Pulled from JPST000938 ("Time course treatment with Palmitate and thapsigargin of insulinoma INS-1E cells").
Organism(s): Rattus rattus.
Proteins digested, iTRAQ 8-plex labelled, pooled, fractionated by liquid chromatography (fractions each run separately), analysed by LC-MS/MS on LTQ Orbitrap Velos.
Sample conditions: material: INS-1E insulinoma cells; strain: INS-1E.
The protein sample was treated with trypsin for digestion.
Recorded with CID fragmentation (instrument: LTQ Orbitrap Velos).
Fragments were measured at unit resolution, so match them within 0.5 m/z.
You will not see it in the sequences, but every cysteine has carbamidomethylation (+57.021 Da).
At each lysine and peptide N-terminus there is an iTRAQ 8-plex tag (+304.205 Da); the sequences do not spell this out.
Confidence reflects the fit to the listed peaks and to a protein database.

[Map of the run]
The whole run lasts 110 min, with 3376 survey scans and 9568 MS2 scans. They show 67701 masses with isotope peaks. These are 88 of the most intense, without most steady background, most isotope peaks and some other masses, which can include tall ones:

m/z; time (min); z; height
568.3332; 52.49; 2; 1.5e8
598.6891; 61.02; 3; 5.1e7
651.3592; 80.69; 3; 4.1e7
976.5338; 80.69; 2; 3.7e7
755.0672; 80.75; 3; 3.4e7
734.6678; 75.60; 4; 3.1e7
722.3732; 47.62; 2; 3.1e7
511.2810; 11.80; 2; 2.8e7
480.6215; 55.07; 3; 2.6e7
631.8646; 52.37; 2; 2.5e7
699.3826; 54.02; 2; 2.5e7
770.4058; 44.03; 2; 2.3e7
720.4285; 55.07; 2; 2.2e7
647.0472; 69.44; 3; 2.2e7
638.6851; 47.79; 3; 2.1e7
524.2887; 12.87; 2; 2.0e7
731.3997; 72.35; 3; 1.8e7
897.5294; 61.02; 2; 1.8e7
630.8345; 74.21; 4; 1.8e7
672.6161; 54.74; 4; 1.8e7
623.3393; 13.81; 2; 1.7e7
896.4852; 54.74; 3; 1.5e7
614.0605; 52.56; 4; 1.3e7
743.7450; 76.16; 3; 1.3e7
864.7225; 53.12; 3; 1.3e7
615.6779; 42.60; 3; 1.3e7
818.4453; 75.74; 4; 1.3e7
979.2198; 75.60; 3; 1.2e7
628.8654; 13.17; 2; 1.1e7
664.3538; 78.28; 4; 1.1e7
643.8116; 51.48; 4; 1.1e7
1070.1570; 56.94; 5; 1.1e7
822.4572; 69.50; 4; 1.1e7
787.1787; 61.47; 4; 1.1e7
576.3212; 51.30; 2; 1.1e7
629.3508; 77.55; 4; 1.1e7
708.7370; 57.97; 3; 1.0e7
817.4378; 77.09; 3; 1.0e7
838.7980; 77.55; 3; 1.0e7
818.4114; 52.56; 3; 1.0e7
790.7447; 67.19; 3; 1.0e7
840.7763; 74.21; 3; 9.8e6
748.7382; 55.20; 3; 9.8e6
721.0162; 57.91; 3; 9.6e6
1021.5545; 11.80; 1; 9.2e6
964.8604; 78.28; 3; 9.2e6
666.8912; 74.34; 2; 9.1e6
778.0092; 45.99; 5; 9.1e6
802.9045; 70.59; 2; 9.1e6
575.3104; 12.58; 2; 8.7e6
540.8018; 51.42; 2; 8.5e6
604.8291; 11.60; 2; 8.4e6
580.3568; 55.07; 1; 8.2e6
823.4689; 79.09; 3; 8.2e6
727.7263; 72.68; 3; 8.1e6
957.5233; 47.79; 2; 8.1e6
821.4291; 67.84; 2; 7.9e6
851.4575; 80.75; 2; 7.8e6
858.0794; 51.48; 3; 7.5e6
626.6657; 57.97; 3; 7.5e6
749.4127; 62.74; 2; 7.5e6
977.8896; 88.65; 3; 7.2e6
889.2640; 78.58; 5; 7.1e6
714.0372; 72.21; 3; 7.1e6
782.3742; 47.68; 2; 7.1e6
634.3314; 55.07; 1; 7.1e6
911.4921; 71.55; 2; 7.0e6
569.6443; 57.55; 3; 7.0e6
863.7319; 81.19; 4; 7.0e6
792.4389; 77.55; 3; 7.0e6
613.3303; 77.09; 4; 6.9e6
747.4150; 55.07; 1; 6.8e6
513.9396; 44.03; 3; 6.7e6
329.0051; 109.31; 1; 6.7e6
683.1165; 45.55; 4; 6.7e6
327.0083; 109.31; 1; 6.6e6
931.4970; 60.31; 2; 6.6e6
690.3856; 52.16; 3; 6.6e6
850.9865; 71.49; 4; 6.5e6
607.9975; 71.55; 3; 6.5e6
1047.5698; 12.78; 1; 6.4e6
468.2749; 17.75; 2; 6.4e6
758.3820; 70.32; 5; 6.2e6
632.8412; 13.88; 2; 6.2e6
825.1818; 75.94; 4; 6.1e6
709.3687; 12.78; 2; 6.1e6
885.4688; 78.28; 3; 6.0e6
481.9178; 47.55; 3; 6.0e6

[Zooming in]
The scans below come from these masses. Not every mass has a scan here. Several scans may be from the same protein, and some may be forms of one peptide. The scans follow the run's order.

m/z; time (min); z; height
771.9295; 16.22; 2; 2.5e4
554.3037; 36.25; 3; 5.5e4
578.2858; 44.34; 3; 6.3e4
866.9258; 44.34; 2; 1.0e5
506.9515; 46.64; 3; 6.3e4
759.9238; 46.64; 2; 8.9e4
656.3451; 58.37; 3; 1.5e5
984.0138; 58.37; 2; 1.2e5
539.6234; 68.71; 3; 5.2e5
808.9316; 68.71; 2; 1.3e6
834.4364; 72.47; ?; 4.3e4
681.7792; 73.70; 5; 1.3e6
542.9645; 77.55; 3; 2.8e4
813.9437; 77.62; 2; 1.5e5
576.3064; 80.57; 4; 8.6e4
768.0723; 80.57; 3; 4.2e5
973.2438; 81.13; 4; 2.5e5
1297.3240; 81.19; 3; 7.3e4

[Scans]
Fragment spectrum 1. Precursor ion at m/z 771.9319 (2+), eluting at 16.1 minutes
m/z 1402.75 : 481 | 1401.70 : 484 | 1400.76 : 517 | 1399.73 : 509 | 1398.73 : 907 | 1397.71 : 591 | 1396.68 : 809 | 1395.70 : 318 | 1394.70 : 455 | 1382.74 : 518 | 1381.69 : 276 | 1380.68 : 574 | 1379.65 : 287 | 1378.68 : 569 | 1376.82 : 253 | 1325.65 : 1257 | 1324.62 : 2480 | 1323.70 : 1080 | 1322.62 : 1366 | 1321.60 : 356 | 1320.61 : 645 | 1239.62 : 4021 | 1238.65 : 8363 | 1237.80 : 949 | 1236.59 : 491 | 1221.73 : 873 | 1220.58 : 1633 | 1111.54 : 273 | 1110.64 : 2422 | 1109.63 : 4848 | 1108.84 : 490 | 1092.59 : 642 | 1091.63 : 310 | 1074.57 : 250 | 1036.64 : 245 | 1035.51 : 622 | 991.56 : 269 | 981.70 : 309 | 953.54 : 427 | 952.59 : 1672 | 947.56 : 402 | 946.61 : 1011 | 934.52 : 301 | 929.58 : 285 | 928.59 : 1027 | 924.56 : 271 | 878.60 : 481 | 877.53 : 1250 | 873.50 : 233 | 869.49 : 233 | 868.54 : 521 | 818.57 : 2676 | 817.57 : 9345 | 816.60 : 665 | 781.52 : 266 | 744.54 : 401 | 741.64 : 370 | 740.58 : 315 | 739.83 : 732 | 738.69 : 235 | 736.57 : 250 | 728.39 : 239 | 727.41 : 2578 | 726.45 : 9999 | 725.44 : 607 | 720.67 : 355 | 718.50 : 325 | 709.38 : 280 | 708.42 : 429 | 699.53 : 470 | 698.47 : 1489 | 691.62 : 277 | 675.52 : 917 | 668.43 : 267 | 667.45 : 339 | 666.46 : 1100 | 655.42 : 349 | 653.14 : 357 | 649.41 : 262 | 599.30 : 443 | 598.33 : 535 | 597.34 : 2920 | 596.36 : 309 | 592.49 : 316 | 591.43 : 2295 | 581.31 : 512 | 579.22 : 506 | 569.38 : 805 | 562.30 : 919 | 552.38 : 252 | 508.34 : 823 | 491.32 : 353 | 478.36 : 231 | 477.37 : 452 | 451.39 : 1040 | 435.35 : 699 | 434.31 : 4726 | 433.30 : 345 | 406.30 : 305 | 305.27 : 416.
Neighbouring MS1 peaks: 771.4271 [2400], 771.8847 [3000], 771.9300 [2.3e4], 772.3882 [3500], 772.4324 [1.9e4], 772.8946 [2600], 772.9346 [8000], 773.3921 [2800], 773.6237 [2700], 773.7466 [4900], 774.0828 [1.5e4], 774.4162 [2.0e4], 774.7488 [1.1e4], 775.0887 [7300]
Interpreted peaks: y1 (451.39), y2 (552.38), y3 (666.46), y4 (781.52), y5 (868.54), y6 (981.70), y8 (1109.63), b1 (434.31), b2 (491.32), b3 (562.30), b4 (675.52), b6 (877.53), b7 (991.56), y3-NH3 (649.41), y8-H2O (1091.63), b5-H2O (744.54), b8-H2O (1074.57), a1 (406.30), b1 iso1 (435.35), y3 iso1 (667.45), y5 iso1 (869.49), b6 iso1 (878.60), y8 iso1 (1110.64)
Rank 1: EGAISDNTK
How sure: good, 90%

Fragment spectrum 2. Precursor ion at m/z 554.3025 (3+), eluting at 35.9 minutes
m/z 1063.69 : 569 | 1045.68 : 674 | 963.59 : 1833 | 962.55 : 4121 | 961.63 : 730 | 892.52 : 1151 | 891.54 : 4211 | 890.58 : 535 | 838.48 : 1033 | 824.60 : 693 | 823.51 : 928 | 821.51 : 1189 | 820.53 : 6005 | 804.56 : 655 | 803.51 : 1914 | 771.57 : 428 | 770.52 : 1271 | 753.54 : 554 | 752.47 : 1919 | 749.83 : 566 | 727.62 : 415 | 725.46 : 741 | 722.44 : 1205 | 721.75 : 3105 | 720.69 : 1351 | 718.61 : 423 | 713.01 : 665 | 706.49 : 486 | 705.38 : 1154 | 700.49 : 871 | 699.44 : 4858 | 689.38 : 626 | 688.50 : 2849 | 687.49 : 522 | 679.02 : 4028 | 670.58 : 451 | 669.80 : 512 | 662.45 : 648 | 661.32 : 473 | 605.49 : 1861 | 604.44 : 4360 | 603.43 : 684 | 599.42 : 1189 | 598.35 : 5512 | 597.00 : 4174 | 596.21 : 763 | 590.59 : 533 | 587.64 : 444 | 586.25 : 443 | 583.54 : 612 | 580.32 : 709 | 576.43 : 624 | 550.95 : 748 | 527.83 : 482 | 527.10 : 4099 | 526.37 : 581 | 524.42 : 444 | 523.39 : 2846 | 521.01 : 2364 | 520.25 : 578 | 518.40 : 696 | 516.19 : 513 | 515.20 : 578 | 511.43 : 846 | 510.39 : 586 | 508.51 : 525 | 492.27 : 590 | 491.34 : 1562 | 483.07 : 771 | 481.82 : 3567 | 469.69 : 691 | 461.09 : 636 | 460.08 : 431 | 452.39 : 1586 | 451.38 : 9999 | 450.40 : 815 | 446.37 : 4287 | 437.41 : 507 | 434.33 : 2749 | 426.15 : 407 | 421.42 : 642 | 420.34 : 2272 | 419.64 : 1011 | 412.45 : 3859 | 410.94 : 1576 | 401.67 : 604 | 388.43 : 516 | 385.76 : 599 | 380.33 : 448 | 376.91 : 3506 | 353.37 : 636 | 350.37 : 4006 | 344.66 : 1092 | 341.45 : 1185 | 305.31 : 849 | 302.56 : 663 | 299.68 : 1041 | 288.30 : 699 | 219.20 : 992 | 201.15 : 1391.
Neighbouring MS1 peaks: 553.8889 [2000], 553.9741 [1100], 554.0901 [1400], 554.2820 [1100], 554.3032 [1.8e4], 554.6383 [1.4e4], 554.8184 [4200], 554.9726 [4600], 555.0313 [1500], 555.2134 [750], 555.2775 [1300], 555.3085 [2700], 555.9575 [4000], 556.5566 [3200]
Interpreted peaks: y1 (451.38), y2 (598.35), y2²⁺ (299.68), y3 (699.44), y3²⁺ (350.37), y4 (770.52), b1 (434.33), b2 (491.34), b3 (604.44), b4 (705.38), b5 (820.53), b5²⁺ (410.94), b6 (891.54), b6²⁺ (446.37), b7 (962.55), b7²⁺ (481.82), b8 (1063.69), y4-H2O (752.47), y5-H2O (823.51), b4-H2O (687.49), b8-H2O²⁺ (523.39), b9-H2O²⁺ (597.00), a3 (576.43), y1 iso1 (452.39), b2 iso1 (492.27), y2 iso1 (599.42), b3 iso1 (605.49), y3 iso1 (700.49), b4 iso1 (706.49), y4 iso1 (771.57), b5 iso1 (821.51), b6 iso1 (892.52), b7 iso1 (963.59)
Rank 1: EGITDAATM[+15.9949]K
How sure: firm, 99%

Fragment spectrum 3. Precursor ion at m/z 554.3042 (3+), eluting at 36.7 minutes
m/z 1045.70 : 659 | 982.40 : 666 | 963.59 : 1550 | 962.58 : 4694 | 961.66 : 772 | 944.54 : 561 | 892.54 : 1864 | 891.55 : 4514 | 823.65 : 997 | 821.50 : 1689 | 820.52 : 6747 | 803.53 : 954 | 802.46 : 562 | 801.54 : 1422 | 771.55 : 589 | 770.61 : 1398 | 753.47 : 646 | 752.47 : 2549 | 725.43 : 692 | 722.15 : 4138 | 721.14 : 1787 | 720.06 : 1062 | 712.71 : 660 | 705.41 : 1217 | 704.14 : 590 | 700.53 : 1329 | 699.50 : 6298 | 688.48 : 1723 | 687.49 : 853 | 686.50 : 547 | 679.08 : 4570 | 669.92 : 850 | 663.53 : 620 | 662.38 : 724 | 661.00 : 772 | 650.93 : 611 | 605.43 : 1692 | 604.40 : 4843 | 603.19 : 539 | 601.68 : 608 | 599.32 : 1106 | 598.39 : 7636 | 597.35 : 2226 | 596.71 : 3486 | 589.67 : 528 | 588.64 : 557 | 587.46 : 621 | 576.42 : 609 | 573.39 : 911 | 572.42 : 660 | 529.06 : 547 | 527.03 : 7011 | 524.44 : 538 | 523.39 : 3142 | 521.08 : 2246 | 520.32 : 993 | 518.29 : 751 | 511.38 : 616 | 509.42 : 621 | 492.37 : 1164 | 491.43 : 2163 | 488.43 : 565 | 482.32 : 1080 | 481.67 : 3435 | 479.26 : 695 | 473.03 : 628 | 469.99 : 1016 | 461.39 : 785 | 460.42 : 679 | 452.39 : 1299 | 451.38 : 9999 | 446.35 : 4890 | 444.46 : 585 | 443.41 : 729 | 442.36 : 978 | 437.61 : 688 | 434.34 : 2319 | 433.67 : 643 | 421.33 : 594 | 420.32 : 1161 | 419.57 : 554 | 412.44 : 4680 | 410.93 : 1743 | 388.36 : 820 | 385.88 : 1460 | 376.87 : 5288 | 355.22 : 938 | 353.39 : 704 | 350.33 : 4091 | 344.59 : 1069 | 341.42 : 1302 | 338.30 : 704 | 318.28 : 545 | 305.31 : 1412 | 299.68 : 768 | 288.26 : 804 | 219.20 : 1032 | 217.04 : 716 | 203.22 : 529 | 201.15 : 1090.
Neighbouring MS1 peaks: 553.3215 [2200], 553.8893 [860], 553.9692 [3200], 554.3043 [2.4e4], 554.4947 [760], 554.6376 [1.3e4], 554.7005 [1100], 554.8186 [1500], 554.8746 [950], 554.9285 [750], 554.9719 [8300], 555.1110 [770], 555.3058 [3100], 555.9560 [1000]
The same precursor as scan 2. Recurring here: scan 2's b6²⁺, b7, b7²⁺, y1, y2, y3, y3²⁺ and y4.
Interpreted peaks: y1 (451.38), y2 (598.39), y3 (699.50), y3²⁺ (350.33), y4 (770.61), y4²⁺ (385.88), b1 (434.34), b2 (491.43), b3 (604.40), b4 (705.41), b5 (820.52), b5²⁺ (410.93), b6 (891.55), b6²⁺ (446.35), b7 (962.58), b7²⁺ (481.67), y4-H2O (752.47), y6-H2O²⁺ (469.99), b4-H2O (687.49), b7-H2O (944.54), b8-H2O²⁺ (523.39), a3 (576.42), y1 iso1 (452.39), y2 iso1 (599.32), b3 iso1 (605.43), y3 iso1 (700.53), y4 iso1 (771.55), b5 iso1 (821.50), b6 iso1 (892.54), b7 iso1 (963.59)
Rank 1: EGITDAATM[+15.9949]K
How sure: firm, 99%

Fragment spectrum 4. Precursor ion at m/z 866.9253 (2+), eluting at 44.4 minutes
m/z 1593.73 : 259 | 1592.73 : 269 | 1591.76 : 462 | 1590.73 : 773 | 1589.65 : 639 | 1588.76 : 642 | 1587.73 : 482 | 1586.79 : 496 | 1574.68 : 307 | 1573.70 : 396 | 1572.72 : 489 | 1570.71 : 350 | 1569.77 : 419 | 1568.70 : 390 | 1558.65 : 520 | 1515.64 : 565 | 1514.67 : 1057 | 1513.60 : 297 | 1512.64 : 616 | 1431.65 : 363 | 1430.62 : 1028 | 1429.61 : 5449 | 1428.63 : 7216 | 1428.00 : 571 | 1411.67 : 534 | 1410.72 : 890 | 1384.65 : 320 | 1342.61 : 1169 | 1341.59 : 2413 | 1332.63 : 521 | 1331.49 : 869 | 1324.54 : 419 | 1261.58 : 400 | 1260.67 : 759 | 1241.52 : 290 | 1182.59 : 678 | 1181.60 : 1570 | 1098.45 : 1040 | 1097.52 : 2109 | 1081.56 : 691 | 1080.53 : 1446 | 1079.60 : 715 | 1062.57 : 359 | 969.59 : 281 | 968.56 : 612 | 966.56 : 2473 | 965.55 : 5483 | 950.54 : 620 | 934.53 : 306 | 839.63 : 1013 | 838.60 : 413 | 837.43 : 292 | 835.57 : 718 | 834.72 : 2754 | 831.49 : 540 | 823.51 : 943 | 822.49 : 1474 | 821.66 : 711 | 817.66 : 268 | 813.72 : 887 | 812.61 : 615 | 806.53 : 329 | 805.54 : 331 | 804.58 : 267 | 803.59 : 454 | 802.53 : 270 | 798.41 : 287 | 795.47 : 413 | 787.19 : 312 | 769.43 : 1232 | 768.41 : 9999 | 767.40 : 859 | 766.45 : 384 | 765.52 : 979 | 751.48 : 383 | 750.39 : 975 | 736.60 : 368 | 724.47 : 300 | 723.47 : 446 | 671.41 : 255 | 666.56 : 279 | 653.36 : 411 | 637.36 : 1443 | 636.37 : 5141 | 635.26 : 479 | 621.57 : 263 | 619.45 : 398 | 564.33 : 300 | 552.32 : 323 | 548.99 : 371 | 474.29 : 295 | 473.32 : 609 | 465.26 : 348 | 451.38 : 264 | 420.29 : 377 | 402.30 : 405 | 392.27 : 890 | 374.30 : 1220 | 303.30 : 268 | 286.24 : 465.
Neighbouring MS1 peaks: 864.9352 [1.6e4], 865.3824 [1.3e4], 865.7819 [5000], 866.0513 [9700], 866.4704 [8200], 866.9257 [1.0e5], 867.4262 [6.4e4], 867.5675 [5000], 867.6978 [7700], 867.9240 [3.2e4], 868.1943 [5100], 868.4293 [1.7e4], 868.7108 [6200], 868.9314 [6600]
Interpreted peaks: y2 (303.30), y3 (402.30), y4 (473.32), y5 (636.37), y6 (765.52), y8 (965.55), y9 (1080.53), y10 (1181.60), y11 (1341.59), b1 (392.27), b2 (552.32), b3 (653.36), b4 (768.41), b6 (968.56), b7 (1097.52), b8 (1260.67), b9 (1331.49), y2-NH3 (286.24), y6-H2O²⁺ (374.30), y9-H2O (1062.57), b3-H2O (635.26), b4-H2O (750.39), b6-H2O (950.54), b7-H2O (1079.60), y5 iso1 (637.36), b4-H2O iso1 (751.48), y6 iso1 (766.45), b4 iso1 (769.43), y8 iso1 (966.56), b6 iso1 (969.59), y9 iso1 (1081.56), b7 iso1 (1098.45), y10 iso1 (1182.59), b8 iso1 (1261.58), b9 iso1 (1332.63), y11 iso1 (1342.61)
Rank 1: SCTDVTEYAVQR
How sure: firm, 99%

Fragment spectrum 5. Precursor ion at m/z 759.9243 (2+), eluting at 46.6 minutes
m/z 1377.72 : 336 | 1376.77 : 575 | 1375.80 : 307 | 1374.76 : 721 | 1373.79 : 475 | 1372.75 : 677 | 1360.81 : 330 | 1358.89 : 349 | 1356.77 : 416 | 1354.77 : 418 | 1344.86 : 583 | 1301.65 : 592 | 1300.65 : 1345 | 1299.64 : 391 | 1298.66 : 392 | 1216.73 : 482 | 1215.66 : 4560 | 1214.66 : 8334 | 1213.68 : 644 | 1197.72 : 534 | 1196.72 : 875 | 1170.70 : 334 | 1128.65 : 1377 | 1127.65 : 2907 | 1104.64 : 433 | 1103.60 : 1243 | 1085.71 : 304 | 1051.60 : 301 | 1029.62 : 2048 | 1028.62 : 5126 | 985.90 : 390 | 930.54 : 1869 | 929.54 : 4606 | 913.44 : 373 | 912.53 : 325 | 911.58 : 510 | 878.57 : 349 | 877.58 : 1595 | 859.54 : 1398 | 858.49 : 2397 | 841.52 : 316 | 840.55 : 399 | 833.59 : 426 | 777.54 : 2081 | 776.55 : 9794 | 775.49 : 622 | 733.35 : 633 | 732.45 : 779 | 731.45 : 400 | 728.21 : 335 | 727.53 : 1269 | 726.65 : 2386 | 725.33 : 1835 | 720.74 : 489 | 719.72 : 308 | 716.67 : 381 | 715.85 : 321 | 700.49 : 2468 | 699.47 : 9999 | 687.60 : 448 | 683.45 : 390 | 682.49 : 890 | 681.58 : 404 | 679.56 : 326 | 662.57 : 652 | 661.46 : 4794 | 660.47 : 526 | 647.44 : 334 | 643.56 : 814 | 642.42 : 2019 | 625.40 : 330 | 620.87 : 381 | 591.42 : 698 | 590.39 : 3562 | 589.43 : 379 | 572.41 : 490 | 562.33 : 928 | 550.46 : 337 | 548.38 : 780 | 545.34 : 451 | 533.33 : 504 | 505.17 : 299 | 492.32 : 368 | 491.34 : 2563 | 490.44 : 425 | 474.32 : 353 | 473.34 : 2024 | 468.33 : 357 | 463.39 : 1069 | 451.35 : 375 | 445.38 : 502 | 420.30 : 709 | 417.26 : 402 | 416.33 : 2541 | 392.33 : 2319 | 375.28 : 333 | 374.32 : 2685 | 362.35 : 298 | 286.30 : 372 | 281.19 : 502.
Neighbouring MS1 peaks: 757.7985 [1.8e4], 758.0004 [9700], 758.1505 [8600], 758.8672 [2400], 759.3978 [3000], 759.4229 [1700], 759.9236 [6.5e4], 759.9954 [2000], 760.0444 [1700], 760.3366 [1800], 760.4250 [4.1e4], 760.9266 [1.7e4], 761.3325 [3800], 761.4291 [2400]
Interpreted peaks: y3 (416.33), y4 (545.34), y5 (642.42), y7 (858.49), y8 (929.54), y9 (1028.62), y10 (1127.65), b1 (392.33), b2 (491.34), b3 (590.39), b4 (661.46), b5 (776.55), b6 (877.58), b8 (1103.60), b10 (1344.86), y2-NH3 (286.30), y5-NH3 (625.40), y7-H2O (840.55), y8-H2O (911.58), b2-H2O (473.34), b3-H2O (572.41), b8-H2O (1085.71), a2 (463.39), a3 (562.33), y3 iso1 (417.26), b2-H2O iso1 (474.32), b2 iso1 (492.32), b3 iso1 (591.42), b4 iso1 (662.57), b5 iso1 (777.54), b6 iso1 (878.57), y8 iso1 (930.54), y9 iso1 (1029.62), b8 iso1 (1104.64), y10 iso1 (1128.65)
Rank 1: SVVADTPELQR
How sure: firm, 99%

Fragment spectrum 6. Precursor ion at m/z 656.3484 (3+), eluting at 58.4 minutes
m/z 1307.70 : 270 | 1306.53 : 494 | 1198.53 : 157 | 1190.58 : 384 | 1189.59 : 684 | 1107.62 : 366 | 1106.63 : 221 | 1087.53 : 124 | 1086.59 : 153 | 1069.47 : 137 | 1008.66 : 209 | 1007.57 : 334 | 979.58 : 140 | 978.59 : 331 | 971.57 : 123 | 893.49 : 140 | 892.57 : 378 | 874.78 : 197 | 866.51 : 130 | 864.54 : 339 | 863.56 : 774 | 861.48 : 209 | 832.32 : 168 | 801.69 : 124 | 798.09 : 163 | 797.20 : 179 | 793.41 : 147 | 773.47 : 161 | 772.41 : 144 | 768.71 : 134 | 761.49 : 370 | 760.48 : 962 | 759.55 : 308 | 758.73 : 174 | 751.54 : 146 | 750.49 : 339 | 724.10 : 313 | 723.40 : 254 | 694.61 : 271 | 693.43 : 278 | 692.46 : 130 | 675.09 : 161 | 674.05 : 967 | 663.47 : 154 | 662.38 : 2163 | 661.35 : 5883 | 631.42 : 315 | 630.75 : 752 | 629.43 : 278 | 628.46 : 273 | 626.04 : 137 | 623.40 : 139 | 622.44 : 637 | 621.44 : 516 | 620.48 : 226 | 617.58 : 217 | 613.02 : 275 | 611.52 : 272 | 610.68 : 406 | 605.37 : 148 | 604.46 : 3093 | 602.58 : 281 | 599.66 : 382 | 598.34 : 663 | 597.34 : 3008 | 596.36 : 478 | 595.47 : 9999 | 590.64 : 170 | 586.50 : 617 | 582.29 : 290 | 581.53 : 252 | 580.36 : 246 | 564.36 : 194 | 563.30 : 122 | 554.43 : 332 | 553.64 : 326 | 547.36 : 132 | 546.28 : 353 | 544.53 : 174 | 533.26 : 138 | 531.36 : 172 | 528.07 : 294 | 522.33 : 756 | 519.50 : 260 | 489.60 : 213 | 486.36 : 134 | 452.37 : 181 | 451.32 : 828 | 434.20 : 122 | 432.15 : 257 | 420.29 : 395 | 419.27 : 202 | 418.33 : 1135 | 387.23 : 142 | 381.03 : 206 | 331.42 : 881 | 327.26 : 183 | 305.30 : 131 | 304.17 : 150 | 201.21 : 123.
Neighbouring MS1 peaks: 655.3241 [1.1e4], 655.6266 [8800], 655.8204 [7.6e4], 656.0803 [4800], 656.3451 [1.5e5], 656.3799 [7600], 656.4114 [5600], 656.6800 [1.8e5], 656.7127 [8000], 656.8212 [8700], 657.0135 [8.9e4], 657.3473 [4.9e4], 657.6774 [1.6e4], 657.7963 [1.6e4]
Interpreted peaks: y3 (451.32), y5 (661.35), y5²⁺ (331.42), y6 (760.48), y7 (861.48), b1 (418.33), b3 (693.43), b4 (750.49), b5 (863.56), b6 (978.59), b7 (1106.63), b8²⁺ (604.46), b8-H2O²⁺ (595.47), b1 iso1 (419.27), y3 iso1 (452.37), y5 iso1 (662.38), b4 iso1 (751.54), y6 iso1 (761.49), b5 iso1 (864.54), b6 iso1 (979.58)
Rank 1: IQM[+15.9949]GIDQTVPLM[+15.9949]ER
How sure: good, 90%

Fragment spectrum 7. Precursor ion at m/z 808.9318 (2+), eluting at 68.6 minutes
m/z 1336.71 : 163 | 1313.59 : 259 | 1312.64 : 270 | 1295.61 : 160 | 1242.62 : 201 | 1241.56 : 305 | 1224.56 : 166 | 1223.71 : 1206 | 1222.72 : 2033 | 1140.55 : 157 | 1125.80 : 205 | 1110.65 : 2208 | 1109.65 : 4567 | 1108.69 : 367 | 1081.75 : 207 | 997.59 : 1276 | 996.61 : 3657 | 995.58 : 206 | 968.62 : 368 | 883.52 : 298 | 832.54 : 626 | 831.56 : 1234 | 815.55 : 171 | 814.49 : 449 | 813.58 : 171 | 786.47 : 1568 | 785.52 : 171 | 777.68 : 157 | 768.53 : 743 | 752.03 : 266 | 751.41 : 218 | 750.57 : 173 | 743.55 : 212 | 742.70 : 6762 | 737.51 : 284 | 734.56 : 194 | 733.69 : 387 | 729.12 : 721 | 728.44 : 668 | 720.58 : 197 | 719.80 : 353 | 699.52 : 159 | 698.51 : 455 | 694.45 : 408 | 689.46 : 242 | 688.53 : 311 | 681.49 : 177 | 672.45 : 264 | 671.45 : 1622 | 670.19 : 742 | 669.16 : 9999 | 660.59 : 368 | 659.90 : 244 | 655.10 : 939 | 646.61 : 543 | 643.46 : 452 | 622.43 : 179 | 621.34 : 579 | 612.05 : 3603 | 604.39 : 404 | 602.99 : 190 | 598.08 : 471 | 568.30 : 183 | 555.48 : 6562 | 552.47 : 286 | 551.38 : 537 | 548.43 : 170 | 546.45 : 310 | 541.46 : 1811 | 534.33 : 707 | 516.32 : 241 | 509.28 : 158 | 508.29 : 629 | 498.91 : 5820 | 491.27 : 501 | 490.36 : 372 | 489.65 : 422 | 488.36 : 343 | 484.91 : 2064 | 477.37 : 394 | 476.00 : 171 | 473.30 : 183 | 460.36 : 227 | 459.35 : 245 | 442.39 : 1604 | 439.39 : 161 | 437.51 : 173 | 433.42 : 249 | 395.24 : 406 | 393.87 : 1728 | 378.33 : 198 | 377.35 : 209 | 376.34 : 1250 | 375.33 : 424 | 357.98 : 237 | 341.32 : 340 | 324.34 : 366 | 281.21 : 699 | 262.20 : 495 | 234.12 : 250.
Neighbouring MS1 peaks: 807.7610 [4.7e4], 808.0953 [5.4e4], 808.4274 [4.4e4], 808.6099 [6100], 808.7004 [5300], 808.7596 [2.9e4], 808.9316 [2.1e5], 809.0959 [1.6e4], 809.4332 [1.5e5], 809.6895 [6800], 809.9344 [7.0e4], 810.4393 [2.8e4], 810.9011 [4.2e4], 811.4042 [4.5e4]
Interpreted peaks: y2 (281.21), y3 (395.24), y4 (508.29), y5 (621.34), y7 (831.56), b1 (376.34), b2 (477.37), b3 (534.33), b4 (671.45), b5 (786.47), b6 (883.52), b6²⁺ (442.39), b7 (996.61), b7²⁺ (498.91), b8 (1109.65), b8²⁺ (555.48), b9 (1222.72), b9²⁺ (612.05), b10²⁺ (669.16), b11²⁺ (742.70), y4-NH3 (491.27), y5-NH3 (604.39), y7-NH3 (814.49), b2-H2O (459.35), b3-H2O (516.32), b5-H2O (768.53), a4 (643.46), a7 (968.62), b1 iso1 (377.35), y4 iso1 (509.28), y5 iso1 (622.43), b4 iso1 (672.45), y7-NH3 iso1 (815.55), y7 iso1 (832.54), b7 iso1 (997.59), b8 iso1 (1110.65)
Rank 1: ATGHDPIILNFD
How sure: firm, 99%

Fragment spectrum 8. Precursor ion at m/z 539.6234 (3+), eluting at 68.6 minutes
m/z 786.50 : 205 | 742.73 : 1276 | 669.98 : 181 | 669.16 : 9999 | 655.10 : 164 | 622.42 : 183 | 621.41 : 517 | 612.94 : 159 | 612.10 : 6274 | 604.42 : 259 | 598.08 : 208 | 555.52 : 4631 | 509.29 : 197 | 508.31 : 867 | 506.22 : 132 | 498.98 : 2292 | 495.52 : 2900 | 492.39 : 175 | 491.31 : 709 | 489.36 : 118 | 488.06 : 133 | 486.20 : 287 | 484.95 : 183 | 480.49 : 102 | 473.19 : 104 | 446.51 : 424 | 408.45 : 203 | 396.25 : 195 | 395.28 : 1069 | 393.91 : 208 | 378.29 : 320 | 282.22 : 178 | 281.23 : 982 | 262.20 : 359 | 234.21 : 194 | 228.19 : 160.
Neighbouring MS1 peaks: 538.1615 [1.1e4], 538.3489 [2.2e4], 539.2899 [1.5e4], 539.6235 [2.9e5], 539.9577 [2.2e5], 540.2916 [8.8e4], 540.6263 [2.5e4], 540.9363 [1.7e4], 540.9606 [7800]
The same neutral mass as scan 7, at another charge and at about the same time. Recurring here: that scan's b7²⁺, b8²⁺, b9²⁺, b10²⁺, b11²⁺, y2, y3 and y4.
Interpreted peaks: y2 (281.23), y3 (395.28), y4 (508.31), b5 (786.50), b5²⁺ (393.91), b7²⁺ (498.98), b8²⁺ (555.52), b9²⁺ (612.10), b10²⁺ (669.16), b11²⁺ (742.73), y3-NH3 (378.29), y4-NH3 (491.31), y5-NH3 (604.42), y3 iso1 (396.25), y4-NH3 iso1 (492.39), y4 iso1 (509.29)
Rank 1: ATGHDPIILNFD
How sure: firm, 99%

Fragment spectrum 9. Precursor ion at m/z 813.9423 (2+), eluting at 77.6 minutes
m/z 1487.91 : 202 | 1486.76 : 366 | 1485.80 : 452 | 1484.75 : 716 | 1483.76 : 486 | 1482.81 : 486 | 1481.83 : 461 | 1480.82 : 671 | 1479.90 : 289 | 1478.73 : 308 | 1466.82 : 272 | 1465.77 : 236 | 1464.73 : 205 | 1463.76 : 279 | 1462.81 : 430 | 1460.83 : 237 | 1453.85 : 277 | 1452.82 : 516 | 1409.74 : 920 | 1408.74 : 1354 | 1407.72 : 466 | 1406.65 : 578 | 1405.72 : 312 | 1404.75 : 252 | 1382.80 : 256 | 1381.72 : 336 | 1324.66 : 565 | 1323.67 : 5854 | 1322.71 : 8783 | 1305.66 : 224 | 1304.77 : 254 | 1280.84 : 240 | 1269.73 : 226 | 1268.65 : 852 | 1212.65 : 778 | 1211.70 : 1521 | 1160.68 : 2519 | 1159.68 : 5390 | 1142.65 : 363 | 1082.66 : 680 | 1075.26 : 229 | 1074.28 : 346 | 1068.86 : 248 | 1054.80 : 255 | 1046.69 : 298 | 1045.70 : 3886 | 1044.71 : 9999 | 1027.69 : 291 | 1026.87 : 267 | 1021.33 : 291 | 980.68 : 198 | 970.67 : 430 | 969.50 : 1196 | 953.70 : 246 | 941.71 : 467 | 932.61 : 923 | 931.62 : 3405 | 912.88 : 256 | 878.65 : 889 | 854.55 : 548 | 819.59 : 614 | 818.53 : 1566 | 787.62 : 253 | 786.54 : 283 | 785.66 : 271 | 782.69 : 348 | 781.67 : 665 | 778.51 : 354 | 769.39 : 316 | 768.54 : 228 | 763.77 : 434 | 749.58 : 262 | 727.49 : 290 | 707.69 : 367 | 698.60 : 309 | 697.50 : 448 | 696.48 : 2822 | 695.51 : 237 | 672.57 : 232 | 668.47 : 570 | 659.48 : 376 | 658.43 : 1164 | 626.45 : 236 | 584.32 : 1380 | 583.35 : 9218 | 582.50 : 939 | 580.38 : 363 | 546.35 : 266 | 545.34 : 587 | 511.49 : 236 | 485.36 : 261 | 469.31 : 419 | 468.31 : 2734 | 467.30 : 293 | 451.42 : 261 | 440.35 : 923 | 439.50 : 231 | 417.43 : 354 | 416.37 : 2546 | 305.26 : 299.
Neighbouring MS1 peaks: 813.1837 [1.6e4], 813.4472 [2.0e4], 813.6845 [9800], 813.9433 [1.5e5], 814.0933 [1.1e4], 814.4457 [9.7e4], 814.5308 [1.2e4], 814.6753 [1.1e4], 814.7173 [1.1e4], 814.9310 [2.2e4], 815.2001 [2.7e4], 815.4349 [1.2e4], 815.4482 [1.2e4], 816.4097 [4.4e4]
Interpreted peaks: y4 (416.37), y5 (545.34), y6 (658.43), y7 (818.53), y8 (931.62), y9 (1044.71), y10 (1159.68), y10²⁺ (580.38), b1 (468.31), b2 (583.35), b3 (696.48), b5 (969.50), b6 (1082.66), b7 (1211.70), b8 (1268.65), b9 (1381.72), b10 (1452.82), y9-NH3 (1027.69), y10-NH3 (1142.65), a1 (440.35), a3 (668.47), y4 iso1 (417.43), b1 iso1 (469.31), y5 iso1 (546.35), b2 iso1 (584.32), y6 iso1 (659.48), b3 iso1 (697.50), y7 iso1 (819.59), y8 iso1 (932.61), b5 iso1 (970.67), y9 iso1 (1045.70), y10 iso1 (1160.68), b7 iso1 (1212.65), b8 iso1 (1269.73), b9 iso1 (1382.80), b10 iso1 (1453.85)
Rank 1: YDLLCLEGLAR
How sure: firm, 99%

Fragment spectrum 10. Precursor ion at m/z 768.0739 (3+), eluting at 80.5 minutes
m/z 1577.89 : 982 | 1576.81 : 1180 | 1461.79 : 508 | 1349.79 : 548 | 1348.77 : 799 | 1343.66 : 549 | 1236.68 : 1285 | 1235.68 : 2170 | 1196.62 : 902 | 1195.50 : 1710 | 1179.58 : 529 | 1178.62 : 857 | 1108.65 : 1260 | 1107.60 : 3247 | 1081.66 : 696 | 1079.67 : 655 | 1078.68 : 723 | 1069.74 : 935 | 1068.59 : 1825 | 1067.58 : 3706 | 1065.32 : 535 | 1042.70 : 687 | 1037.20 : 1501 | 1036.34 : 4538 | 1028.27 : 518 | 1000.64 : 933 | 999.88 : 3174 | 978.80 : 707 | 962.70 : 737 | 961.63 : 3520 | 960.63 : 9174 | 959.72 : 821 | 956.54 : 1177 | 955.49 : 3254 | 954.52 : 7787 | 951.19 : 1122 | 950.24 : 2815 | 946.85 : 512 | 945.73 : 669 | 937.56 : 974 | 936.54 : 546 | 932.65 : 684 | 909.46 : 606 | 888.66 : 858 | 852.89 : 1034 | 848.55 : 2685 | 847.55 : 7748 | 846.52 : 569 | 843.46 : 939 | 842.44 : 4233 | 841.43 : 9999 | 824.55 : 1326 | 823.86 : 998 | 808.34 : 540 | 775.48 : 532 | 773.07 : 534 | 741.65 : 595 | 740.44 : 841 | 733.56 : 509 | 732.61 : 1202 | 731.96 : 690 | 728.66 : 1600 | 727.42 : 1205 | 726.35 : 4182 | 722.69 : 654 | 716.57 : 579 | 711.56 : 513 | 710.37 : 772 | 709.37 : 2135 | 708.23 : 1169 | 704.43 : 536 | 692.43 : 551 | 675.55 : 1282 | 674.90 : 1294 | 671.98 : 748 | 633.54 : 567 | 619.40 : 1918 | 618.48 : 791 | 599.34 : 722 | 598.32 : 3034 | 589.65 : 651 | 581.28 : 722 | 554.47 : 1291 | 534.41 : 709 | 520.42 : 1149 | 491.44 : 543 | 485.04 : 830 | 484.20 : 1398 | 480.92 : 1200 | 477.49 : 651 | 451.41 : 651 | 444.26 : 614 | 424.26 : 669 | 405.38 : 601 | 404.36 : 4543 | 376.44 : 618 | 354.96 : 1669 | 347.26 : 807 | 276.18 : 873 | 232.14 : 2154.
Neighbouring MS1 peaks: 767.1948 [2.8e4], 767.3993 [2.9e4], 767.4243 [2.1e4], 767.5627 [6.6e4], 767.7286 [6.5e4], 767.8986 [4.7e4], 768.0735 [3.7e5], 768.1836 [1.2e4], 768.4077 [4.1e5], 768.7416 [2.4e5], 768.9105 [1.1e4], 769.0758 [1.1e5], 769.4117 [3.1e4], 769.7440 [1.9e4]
Interpreted peaks: y2 (232.14), y3 (347.26), y4 (484.20), y5 (598.32), y6 (726.35), y7 (841.43), y8 (954.52), y9 (1067.58), y9²⁺ (534.41), y10 (1195.50), y11²⁺ (671.98), y12²⁺ (728.66), y16²⁺ (950.24), b1 (404.36), b2 (491.44), b3 (619.40), b4 (732.61), b5 (847.55), b6 (960.63), b7 (1107.60), b7²⁺ (554.47), b8 (1235.68), b8²⁺ (618.48), b9 (1348.77), b9²⁺ (674.90), b10 (1461.79), b11 (1576.81), b12²⁺ (852.89), b14²⁺ (978.80), b15²⁺ (1036.34), y5-NH3 (581.28), y6-NH3 (709.37), y10-NH3 (1178.62), a6 (932.65), b1 iso1 (405.38), y5 iso1 (599.34), y6-NH3 iso1 (710.37), y6 iso1 (727.42), b4 iso1 (733.56), b5 iso1 (848.55), y8 iso1 (955.49), b6 iso1 (961.63), y9 iso1 (1068.59), b7 iso1 (1108.65), y10-NH3 iso1 (1179.58), y10 iso1 (1196.62), b8 iso1 (1236.68), b9 iso1 (1349.79), b11 iso1 (1577.89)
Rank 1: VSQLDLFQLLDQNHDGR
How sure: firm, 99%

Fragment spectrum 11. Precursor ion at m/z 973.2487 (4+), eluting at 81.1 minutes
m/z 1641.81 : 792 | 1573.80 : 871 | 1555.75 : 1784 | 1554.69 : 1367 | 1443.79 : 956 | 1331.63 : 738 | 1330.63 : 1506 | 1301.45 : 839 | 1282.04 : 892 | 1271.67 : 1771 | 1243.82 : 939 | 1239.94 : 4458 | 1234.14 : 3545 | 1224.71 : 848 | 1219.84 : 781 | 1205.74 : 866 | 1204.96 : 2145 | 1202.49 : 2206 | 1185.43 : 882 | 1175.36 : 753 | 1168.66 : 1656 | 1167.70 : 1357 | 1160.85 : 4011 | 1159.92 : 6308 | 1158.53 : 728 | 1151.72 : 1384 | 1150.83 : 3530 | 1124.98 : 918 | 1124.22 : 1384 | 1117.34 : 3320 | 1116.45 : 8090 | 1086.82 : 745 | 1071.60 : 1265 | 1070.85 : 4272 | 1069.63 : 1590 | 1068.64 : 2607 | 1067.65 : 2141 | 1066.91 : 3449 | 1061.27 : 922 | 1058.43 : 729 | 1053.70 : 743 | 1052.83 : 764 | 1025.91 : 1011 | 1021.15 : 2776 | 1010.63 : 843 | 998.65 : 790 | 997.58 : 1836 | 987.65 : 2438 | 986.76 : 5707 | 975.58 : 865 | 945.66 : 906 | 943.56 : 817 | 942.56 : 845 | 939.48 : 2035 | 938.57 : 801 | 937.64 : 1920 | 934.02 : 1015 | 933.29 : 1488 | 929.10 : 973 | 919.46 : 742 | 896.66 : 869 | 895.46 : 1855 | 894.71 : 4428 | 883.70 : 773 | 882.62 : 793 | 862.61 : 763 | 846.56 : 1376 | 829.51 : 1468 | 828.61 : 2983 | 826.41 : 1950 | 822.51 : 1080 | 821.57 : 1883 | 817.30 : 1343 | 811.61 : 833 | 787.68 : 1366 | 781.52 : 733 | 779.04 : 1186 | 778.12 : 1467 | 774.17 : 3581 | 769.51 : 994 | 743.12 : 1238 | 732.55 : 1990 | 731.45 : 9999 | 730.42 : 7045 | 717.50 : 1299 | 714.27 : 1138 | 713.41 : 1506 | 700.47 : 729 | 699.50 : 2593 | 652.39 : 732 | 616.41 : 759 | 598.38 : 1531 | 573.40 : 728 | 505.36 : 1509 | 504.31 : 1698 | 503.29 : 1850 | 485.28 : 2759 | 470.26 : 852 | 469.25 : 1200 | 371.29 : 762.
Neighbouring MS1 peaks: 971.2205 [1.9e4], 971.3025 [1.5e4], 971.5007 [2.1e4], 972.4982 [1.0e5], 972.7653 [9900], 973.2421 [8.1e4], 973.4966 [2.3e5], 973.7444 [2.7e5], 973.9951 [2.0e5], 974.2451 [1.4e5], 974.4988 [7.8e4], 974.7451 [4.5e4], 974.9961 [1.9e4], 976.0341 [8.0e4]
Interpreted peaks: y5 (616.41), y8 (975.58), y28³⁺ (1010.63), b4 (774.17), b14²⁺ (894.71), b16²⁺ (986.76), b17²⁺ (1066.91), b18²⁺ (1116.45), b19²⁺ (1159.92), b21²⁺ (1243.82), y3-H2O (371.29), y14-H2O (1554.69), y15-H2O (1641.81), y4 or a2 (503.29), b9-NH3 or y10-NH3 (1185.43), y10 or b9 (1202.49), y23²⁺ or b22²⁺ (1301.45)
Rank 1: LLQDSLGGNSHTLM[+15.9949]IACVSPADSNLEETLNTLR
How sure: good, 90%

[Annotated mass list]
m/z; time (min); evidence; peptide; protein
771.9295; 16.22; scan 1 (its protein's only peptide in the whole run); EGAISDNTK; Mapk7 (rests on one peptide)
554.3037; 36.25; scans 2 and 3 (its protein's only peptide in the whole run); EGITDAATM[+15.9949]K; Akt3 (rests on one peptide)
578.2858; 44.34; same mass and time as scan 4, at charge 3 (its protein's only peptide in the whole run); SCTDVTEYAVQR; Triobp (rests on one peptide)
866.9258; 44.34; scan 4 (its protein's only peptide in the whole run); SCTDVTEYAVQR; Triobp (rests on one peptide)
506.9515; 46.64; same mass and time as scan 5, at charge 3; SVVADTPELQR; Lasp1
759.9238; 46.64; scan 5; SVVADTPELQR; Lasp1
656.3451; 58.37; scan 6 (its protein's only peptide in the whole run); IQM[+15.9949]GIDQTVPLM[+15.9949]ER; Borcs5 (rests on one peptide)
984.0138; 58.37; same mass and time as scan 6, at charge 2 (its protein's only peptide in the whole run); IQM[+15.9949]GIDQTVPLM[+15.9949]ER; Borcs5 (rests on one peptide)
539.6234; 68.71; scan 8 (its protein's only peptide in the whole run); ATGHDPIILNFD; Prorsd1 (rests on one peptide)
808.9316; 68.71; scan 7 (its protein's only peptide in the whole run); ATGHDPIILNFD; Prorsd1 (rests on one peptide)
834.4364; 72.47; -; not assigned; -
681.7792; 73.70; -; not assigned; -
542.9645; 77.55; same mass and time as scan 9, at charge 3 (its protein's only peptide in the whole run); YDLLCLEGLAR; Farsb (rests on one peptide)
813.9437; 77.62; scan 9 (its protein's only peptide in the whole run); YDLLCLEGLAR; Farsb (rests on one peptide)
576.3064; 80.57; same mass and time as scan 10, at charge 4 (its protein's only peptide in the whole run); VSQLDLFQLLDQNHDGR; P4htm (rests on one peptide)
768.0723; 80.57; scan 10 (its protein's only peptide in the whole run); VSQLDLFQLLDQNHDGR; P4htm (rests on one peptide)
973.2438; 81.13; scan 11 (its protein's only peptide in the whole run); LLQDSLGGNSHTLM[+15.9949]IACVSPADSNLEETLNTLR; Kif4a (rests on one peptide)
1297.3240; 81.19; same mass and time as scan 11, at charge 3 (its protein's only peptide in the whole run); LLQDSLGGNSHTLM[+15.9949]IACVSPADSNLEETLNTLR; Kif4a (rests on one peptide)